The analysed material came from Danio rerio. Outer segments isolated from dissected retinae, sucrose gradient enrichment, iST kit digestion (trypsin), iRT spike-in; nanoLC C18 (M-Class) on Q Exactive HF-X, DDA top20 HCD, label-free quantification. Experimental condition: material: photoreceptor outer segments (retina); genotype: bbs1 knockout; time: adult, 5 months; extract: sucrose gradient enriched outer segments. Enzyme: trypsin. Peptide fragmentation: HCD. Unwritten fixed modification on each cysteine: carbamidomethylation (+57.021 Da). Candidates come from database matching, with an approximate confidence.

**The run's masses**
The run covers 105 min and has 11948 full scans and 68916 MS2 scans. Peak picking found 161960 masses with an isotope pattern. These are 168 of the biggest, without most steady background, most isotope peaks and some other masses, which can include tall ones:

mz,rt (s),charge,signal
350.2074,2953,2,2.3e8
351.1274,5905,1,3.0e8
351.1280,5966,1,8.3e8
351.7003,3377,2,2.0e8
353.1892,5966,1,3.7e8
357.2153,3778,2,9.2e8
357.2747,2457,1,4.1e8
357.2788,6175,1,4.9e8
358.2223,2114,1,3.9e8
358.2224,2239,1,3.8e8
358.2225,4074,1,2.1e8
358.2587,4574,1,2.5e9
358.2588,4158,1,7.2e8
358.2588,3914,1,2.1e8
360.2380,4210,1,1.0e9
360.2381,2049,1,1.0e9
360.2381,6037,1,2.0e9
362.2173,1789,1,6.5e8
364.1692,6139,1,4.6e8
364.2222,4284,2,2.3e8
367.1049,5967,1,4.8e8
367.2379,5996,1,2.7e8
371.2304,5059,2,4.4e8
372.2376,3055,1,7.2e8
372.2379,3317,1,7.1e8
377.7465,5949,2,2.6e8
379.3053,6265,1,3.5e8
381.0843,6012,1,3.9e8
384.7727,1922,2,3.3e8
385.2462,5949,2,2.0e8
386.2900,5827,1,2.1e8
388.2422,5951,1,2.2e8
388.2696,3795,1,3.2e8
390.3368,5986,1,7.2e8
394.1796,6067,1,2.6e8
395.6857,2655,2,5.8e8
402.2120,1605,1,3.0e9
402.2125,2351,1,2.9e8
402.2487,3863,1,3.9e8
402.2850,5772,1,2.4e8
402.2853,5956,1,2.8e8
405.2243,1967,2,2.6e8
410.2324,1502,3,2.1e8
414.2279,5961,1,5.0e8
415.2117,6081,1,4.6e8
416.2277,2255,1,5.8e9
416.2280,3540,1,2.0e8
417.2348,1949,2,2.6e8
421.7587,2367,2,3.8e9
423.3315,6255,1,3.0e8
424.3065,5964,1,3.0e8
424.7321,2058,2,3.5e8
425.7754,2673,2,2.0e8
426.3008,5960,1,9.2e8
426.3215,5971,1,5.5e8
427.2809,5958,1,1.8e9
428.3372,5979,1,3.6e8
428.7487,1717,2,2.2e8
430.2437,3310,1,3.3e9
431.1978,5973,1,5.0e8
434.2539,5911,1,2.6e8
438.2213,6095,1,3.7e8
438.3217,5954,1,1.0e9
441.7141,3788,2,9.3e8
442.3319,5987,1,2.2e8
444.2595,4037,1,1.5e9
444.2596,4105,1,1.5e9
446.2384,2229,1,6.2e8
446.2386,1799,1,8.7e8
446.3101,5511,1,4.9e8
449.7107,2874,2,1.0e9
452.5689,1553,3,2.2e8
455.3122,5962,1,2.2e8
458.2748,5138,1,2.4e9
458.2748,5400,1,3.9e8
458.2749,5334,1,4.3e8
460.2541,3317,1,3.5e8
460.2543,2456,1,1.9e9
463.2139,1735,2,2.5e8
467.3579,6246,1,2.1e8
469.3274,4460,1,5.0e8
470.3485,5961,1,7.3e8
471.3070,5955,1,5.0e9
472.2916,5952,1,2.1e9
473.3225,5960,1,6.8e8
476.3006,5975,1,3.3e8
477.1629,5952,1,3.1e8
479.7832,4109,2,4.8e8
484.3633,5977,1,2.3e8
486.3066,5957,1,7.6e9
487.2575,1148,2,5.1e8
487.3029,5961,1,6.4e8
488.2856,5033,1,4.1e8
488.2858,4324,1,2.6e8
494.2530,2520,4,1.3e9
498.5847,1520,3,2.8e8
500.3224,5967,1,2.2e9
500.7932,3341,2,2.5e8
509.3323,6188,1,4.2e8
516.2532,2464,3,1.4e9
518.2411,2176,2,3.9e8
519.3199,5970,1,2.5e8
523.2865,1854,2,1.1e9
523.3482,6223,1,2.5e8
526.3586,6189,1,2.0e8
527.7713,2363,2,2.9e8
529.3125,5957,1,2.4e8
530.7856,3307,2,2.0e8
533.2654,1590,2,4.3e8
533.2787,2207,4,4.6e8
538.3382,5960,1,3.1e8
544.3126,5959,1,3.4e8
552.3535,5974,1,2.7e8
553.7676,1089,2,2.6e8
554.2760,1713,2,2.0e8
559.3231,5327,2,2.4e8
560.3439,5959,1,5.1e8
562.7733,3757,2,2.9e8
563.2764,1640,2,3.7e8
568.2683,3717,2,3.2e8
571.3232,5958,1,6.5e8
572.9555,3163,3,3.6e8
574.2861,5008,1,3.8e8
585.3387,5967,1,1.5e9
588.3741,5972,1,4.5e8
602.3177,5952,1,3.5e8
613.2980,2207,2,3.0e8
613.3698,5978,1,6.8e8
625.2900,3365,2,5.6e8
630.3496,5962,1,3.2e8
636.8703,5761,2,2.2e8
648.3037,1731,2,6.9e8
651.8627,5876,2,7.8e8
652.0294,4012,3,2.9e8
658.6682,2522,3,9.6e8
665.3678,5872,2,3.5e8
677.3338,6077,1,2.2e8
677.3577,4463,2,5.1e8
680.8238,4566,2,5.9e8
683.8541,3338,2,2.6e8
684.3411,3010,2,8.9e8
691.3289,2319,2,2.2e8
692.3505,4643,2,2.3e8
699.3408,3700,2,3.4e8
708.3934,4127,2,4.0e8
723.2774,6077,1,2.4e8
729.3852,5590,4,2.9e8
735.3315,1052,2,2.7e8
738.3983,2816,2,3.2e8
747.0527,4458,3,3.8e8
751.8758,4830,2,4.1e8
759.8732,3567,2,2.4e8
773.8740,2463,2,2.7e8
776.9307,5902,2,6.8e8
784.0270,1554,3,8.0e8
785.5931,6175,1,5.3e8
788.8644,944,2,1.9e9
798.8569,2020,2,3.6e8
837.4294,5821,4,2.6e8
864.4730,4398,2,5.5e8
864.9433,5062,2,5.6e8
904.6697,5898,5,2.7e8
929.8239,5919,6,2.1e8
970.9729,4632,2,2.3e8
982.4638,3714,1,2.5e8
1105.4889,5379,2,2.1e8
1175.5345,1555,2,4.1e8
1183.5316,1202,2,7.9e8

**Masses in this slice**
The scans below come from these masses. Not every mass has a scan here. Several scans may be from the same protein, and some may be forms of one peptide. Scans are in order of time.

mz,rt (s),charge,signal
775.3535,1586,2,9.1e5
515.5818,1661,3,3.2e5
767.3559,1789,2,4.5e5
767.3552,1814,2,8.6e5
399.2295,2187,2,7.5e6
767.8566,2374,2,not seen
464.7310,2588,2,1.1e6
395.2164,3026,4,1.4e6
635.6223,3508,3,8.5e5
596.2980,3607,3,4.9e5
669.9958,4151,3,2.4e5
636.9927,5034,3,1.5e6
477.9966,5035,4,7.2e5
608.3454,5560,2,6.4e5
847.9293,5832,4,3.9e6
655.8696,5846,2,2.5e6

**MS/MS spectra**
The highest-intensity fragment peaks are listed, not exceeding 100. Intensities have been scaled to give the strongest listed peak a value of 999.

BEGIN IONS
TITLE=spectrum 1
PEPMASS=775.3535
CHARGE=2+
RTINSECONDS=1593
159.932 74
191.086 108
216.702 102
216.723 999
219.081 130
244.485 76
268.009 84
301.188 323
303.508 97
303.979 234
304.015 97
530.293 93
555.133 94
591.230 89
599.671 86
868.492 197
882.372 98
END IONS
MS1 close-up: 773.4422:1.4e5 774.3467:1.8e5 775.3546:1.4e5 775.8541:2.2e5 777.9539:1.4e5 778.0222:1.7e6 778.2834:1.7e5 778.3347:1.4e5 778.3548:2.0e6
Rank 1: M[Oxidation]ADSGGM[Oxidation]PQITQPGK 0.90
Source protein: Protein NDRG4 isoform X1 (ndrg4, A0AB32TCE3)
Annotated peaks:
| m/z | ion |
|---|---|
| 191.09 | a2 |
| 219.08 | b2 |
| 301.19 | y3 |
| 530.29 | y5 |
| 868.49 | y8 |

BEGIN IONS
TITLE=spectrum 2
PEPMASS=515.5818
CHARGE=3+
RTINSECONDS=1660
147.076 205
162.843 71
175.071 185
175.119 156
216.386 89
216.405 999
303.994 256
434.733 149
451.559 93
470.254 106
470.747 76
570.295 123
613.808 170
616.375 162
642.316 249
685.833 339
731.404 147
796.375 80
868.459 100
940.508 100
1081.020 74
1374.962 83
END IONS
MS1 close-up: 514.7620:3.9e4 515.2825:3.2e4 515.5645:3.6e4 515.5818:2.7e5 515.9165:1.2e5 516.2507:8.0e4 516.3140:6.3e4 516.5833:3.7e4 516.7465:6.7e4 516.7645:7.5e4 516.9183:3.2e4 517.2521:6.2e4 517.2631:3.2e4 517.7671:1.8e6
Rank 1: SSSGSAEAHDVGSVVR 0.99
Source protein: Selenoprotein S (vimp, Q0VFV6)
Annotated peaks:
| m/z | ion |
|---|---|
| 147.08 | a2 |
| 175.07 | b2 |
| 175.12 | y1 |
| 434.73 | y8²⁺ |
| 470.25 | y9²⁺ |
| 570.30 | y11²⁺ |
| 613.81 | y12²⁺ |
| 616.38 | y6 |
| 642.32 | y13²⁺ |
| 685.83 | y14²⁺ |
| 731.40 | y7 |
| 868.46 | y8 |

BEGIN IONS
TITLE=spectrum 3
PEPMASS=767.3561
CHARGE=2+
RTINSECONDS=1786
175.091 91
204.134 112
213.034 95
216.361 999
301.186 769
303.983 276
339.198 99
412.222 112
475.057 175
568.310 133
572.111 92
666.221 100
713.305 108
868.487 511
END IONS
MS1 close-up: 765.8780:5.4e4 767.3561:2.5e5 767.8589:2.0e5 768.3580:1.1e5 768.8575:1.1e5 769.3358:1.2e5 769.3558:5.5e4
Rank 1: MADSGGM[Oxidation]PQITQPGK 0.30 / M[Oxidation]ADSGGMPQITQPGK 0.30 / another sequence or form 0.40
Same sequence; the site is what is uncertain.
Source protein: Protein NDRG4 isoform X1 (ndrg4, A0AB32TCE3), if the peptide is right
Annotated peaks under the best match:
| m/z | ion |
|---|---|
| 175.09 | a2 |
| 204.13 | y2 |
| 301.19 | y3 |
| 412.22 | y4-NH3 |
| 568.31 | int. PQITQ |
| 666.22 | b7 |
| 868.49 | y8 |

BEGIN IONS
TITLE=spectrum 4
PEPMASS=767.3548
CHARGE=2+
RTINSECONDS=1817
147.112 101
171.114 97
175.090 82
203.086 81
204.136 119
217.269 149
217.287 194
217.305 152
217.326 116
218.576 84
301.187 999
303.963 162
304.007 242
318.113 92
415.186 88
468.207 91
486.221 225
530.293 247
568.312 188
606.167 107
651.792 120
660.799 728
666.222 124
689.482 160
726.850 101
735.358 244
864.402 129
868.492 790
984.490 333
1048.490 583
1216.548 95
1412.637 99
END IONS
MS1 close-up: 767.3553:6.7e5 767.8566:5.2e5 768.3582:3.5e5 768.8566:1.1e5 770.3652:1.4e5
Compared with scan 1, the neutral mass is about 16.00 Da lighter. The peaks in common include scan 1's y3, y5 and y8. Moved by the same mass: that scan's b2 to 203.09.
Rank 1: MADSGGM[Oxidation]PQITQPGK 0.99
Source protein: Protein NDRG4 isoform X1 (ndrg4, A0AB32TCE3)
Annotated peaks:
| m/z | ion |
|---|---|
| 147.11 | y1 |
| 175.09 | a2 |
| 203.09 | b2 |
| 204.14 | y2 |
| 301.19 | y3 |
| 318.11 | b3 |
| 530.29 | y5 |
| 568.31 | int. PQITQ |
| 666.22 | b7 |
| 735.36 | precursor-CH4SO²⁺ |
| 868.49 | y8 |

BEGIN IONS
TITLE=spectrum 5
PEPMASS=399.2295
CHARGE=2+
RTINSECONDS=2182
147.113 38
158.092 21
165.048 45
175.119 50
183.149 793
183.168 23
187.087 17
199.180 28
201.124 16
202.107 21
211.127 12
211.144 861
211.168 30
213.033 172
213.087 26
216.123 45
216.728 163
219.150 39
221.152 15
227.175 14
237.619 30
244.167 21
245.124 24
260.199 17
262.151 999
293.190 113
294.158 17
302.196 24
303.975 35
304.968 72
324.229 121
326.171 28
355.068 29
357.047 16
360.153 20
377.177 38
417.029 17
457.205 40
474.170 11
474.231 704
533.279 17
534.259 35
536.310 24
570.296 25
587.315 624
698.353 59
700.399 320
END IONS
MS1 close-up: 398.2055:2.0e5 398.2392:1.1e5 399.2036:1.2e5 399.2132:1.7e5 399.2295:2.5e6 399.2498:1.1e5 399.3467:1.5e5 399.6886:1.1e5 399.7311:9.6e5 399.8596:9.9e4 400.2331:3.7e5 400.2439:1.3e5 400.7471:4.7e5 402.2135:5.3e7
Rank 1: PLLPDSR 0.99
Source protein: Protein NDRG4 isoform X1 (ndrg4, A0AB32TCE3)
Annotated peaks:
| m/z | ion |
|---|---|
| 158.09 | y1-NH3 |
| 175.12 | y1 |
| 183.15 | a2 |
| 199.18 | int. LL-CO |
| 211.14 | b2 |
| 213.09 | int. PD |
| 227.18 | int. LL |
| 237.62 | y4²⁺ |
| 245.12 | y2-NH3 |
| 262.15 | y2 |
| 294.16 | y5²⁺ |
| 324.23 | b3 |
| 326.17 | int. LPD |
| 360.15 | y3-NH3 |
| 377.18 | y3 |
| 457.21 | y4-NH3 |
| 474.23 | y4 |
| 536.31 | b5 |
| 587.32 | y5 |
| 700.40 | y6 |

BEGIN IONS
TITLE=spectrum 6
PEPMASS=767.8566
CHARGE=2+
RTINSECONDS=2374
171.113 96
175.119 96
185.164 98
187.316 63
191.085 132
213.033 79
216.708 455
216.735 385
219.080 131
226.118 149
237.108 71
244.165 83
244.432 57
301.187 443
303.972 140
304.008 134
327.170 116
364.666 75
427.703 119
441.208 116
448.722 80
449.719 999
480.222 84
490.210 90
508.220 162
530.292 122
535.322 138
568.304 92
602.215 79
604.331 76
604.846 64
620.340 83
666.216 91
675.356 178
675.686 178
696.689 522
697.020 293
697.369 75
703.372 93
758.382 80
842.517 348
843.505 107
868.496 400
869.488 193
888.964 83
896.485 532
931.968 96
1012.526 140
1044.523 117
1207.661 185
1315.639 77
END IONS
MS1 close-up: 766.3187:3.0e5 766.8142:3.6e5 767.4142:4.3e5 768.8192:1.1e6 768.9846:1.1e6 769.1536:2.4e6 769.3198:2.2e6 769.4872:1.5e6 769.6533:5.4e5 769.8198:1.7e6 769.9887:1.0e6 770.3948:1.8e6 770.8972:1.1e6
Rank 1: M[Oxidation]ADSGGMPQITQPGK isolated at M+1 0.50 / another sequence or form 0.50
Source protein: Protein NDRG4 isoform X1 (ndrg4, A0AB32TCE3), if the peptide is right
Annotated peaks:
| m/z | ion |
|---|---|
| 191.09 | a2 |
| 219.08 | b2 |
| 301.19 | y3 |
| 530.29 | y5 |
| 666.22 | b7 |
| 868.50 | y8 |
| 1315.64 | y13 |

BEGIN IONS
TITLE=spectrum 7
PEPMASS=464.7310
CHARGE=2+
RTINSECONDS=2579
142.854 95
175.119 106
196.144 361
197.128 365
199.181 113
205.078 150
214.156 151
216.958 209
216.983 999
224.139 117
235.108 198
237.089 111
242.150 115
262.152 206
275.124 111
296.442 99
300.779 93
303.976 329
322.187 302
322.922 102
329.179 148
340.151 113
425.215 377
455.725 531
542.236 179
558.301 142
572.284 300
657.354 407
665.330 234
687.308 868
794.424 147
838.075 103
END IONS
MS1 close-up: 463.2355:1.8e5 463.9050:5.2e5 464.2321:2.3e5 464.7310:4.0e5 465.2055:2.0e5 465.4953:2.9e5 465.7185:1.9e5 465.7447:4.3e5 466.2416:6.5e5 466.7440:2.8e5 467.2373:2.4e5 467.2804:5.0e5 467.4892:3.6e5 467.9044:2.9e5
Rank 1: QIDFYSR 0.95
Source protein: Protein-serine/threonine kinase (pdk1, E7F3U3)
Annotated peaks:
| m/z | ion |
|---|---|
| 175.12 | y1 |
| 214.16 | a2 |
| 224.14 | b2-H2O |
| 242.15 | b2 |
| 262.15 | y2 |
| 329.18 | a3 |
| 340.15 | b3-NH3 |
| 425.22 | y3 |
| 455.73 | precursor-H2O²⁺ |
| 572.28 | y4 |
| 687.31 | y5 |

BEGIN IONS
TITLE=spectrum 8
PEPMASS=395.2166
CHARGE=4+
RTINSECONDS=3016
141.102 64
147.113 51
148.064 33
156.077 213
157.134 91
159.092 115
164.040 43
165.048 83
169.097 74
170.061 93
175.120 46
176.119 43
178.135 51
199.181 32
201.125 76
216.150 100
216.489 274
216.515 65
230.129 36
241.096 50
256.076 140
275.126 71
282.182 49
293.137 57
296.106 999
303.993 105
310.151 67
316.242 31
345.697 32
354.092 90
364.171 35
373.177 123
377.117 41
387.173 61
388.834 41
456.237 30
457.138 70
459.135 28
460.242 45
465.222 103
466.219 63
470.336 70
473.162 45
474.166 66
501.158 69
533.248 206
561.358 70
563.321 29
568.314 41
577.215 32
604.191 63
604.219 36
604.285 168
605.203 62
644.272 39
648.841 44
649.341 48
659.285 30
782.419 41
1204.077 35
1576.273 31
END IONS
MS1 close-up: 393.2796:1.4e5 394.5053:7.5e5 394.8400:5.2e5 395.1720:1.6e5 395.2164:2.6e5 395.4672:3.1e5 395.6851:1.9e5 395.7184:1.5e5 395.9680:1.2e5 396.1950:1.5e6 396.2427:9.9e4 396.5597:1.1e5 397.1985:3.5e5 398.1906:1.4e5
Rank 1: PAILTYHDVGLNHK 0.90
Source protein: Protein NDRG4 isoform X1 (ndrg4, A0AB32TCE3)
Annotated peaks:
| m/z | ion |
|---|---|
| 141.10 | a2 |
| 147.11 | y1 |
| 169.10 | b2 |
| 282.18 | b3 |
| 456.24 | b8²⁺ |
| 460.24 | y8²⁺ |
| 648.84 | y11²⁺ |
| 649.34 | y11²⁺ iso1 |
| 782.42 | y7 |

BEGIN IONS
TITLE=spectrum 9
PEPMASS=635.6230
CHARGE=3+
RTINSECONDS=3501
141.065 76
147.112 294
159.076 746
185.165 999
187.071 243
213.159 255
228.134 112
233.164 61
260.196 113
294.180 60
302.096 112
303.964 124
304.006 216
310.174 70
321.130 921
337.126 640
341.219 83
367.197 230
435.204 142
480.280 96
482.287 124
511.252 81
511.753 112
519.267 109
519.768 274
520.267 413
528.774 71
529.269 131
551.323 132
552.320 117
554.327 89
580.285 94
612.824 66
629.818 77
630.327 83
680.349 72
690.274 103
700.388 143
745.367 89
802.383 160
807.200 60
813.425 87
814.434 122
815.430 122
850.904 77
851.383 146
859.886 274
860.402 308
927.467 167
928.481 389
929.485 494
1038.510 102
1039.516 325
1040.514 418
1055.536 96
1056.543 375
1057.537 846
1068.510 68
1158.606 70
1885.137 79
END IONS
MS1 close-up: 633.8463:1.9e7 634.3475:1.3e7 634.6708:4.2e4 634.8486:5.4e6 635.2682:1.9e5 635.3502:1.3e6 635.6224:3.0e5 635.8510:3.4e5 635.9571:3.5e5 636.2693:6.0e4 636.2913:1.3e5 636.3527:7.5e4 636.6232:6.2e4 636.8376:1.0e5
Rank 1: DADDETVNHDFTDAVIK 0.90
Source protein: Protein-serine/threonine kinase (pdk1, E7F3U3)
Annotated peaks:
| m/z | ion |
|---|---|
| 147.11 | y1 |
| 159.08 | a2 |
| 187.07 | b2 |
| 260.20 | y2 |
| 302.10 | b3 |
| 580.29 | y10²⁺ |
| 629.82 | y11²⁺ |
| 680.35 | y12²⁺ |
| 802.38 | y14²⁺ |
| 850.90 | y15-H2O²⁺ |
| 851.38 | y15-NH3²⁺ |
| 859.89 | y15²⁺ |

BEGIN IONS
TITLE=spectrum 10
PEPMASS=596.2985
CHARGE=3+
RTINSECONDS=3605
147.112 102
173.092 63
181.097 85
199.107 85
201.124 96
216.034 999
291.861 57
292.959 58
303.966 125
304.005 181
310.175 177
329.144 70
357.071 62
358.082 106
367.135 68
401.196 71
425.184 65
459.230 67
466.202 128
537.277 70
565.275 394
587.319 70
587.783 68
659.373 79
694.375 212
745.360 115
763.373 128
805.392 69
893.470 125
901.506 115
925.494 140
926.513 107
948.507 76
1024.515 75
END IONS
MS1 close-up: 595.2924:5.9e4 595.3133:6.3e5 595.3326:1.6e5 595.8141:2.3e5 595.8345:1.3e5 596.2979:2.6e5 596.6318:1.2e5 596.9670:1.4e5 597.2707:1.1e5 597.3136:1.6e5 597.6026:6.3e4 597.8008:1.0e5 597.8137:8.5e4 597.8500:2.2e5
Rank 1: HNDVVPTMAQGVVEYK 0.99
Source protein: Protein-serine/threonine kinase (pdk1, E7F3U3)
Annotated peaks:
| m/z | ion |
|---|---|
| 147.11 | y1 |
| 310.18 | y2 |
| 329.14 | int. NDV |
| 367.14 | b3 |
| 466.20 | b4 |
| 537.28 | a5 |
| 565.28 | b5 |
| 694.38 | y6 |
| 745.36 | b7-H2O |
| 763.37 | b7 |
| 893.47 | y8 |
| 1024.52 | y9 |

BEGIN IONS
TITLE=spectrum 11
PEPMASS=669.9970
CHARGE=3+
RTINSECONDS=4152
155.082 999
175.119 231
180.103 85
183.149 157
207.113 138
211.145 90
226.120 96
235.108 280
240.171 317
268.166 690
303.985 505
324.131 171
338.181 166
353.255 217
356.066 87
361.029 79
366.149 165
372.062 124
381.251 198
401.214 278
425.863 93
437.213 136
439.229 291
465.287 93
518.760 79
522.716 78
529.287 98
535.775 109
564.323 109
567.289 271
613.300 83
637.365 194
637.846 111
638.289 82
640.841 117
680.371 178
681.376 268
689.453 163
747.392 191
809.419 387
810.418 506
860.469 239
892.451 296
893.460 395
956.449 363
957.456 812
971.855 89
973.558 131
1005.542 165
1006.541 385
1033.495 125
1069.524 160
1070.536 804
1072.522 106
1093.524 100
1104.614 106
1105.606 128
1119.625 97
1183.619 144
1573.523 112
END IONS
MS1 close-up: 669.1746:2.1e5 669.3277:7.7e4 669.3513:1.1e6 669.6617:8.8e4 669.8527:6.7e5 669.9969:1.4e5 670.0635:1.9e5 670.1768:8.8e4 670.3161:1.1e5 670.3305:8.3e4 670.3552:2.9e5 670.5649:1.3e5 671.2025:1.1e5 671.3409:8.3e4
Rank 1: ADHLPGVHFFTATPDPER isolated at M+1 0.75 / another sequence or form 0.25
Source protein: Secernin-3 (scrn3, Q803W1), if the peptide is right
Annotated peaks:
| m/z | ion |
|---|---|
| 175.12 | y1 |
| 324.13 | b3 |
| 401.21 | y3 |
| 437.21 | b4 |
| 613.30 | y5 |
| 1033.50 | y9 |

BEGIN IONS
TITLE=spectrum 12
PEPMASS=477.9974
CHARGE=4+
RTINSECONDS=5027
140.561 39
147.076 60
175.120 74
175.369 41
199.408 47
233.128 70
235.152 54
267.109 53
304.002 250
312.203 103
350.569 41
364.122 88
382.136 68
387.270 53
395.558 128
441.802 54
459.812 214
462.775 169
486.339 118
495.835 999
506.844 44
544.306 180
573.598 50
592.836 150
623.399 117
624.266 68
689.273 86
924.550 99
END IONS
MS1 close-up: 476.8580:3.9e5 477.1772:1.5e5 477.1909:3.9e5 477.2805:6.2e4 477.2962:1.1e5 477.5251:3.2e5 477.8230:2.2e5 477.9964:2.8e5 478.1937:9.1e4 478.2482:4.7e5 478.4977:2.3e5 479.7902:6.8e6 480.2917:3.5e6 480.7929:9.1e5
Rank 1: EHDIETPYGMLHVVIR 0.99
Source protein: Protein NDRG4 isoform X1 (ndrg4, A0AB32TCE3)
Annotated peaks:
| m/z | ion |
|---|---|
| 175.12 | y1 |
| 267.11 | b2 |
| 312.20 | y5²⁺ |
| 364.12 | b3-H2O |
| 382.14 | b3 |
| 387.27 | y3 |
| 395.56 | y10³⁺ |
| 462.78 | y8²⁺ |
| 486.34 | y4 |
| 544.31 | y9²⁺ |
| 592.84 | y10²⁺ |
| 623.40 | y5 |
| 624.27 | b5 |
| 924.55 | y8 |

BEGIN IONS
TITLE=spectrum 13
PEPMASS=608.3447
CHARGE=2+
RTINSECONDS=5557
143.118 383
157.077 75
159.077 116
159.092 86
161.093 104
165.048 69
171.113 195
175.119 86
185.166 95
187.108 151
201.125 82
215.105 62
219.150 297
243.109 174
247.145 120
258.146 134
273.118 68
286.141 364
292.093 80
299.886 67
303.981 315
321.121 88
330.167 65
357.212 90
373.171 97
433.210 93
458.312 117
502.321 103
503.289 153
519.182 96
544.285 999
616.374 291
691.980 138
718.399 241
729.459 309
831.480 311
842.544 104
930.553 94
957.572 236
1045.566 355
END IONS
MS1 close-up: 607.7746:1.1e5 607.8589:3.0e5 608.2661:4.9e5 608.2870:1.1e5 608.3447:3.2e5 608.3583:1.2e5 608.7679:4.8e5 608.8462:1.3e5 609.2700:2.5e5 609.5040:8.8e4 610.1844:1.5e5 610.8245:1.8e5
Rank 1: AVDVITDLLEK 0.99
Source protein: Secernin-3 (scrn3, Q803W1)
Annotated peaks:
| m/z | ion |
|---|---|
| 143.12 | a2 |
| 171.11 | b2 |
| 258.15 | a3 |
| 286.14 | b3 |
| 330.17 | int. ITD |
| 502.32 | y4 |
| 718.40 | y6 |
| 831.48 | y7 |
| 930.55 | y8 |
| 1045.57 | y9 |

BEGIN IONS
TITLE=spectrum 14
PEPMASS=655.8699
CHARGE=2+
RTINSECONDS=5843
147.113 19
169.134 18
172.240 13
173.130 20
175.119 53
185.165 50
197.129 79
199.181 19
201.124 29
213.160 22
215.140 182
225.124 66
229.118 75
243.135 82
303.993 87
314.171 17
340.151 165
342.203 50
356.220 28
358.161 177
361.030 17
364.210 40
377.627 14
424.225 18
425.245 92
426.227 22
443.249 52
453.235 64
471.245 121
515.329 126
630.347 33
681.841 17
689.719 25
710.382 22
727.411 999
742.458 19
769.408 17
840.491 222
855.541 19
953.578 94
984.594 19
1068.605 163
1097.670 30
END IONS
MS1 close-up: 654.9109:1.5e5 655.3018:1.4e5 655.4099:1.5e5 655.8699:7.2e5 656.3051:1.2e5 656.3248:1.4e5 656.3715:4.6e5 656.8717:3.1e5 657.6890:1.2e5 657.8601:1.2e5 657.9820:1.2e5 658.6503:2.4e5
Rank 1: EIDLLPDNLLR 0.99
Source protein: Protein-serine/threonine kinase (pdk1, E7F3U3)
Annotated peaks:
| m/z | ion |
|---|---|
| 175.12 | y1 |
| 201.12 | int. ID-CO |
| 215.14 | a2 |
| 225.12 | b2-H2O |
| 229.12 | int. ID |
| 243.14 | b2 |
| 340.15 | b3-H2O |
| 342.20 | int. IDL |
| 358.16 | b3 |
| 364.21 | y6²⁺ |
| 443.25 | a4 |
| 453.24 | b4-H2O |
| 471.25 | b4 |
| 515.33 | y4 |
| 710.38 | y6-NH3 |
| 727.41 | y6 |
| 840.49 | y7 |
| 953.58 | y8 |
| 1068.61 | y9 |

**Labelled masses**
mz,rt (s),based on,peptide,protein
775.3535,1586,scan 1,M[Oxidation]ADSGGM[Oxidation]PQITQPGK,ndrg4
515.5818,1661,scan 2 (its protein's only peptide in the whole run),SSSGSAEAHDVGSVVR,vimp (rests on one peptide)
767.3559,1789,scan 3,MADSGGM[Oxidation]PQITQPGK (only a guess),"ndrg4, if the peptide is right"
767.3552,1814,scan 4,MADSGGM[Oxidation]PQITQPGK,ndrg4
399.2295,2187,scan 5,PLLPDSR,ndrg4
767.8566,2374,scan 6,M[Oxidation]ADSGGMPQITQPGK isolated at M+1 (uncertain),"ndrg4, if the peptide is right"
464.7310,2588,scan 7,QIDFYSR,pdk1
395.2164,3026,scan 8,PAILTYHDVGLNHK,ndrg4
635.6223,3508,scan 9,DADDETVNHDFTDAVIK,pdk1
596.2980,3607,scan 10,HNDVVPTMAQGVVEYK,pdk1
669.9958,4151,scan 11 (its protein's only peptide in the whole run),ADHLPGVHFFTATPDPER isolated at M+1 (uncertain),"scrn3, if the peptide is right (rests on one peptide)"
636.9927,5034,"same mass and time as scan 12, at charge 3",EHDIETPYGMLHVVIR,ndrg4
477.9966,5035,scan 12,EHDIETPYGMLHVVIR,ndrg4
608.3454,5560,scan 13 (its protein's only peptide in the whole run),AVDVITDLLEK,scrn3 (rests on one peptide)
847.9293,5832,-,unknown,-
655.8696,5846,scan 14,EIDLLPDNLLR,pdk1

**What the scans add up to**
- Scans 1, 4, 5, 8 and 12: 4 peptides of Protein NDRG4 isoform X1 (ndrg4, A0AB32TCE3). These scans cover residues 82-88, 153-168, 176-189 and 405-419 of its 497 residues. Scans 3 and 6 may belong here too.
- Scans 7, 9, 10 and 14: 4 peptides of Protein-serine/threonine kinase (pdk1, E7F3U3). These scans cover residues 14-20, 62-72, 97-113 and 118-133 of its 405 residues.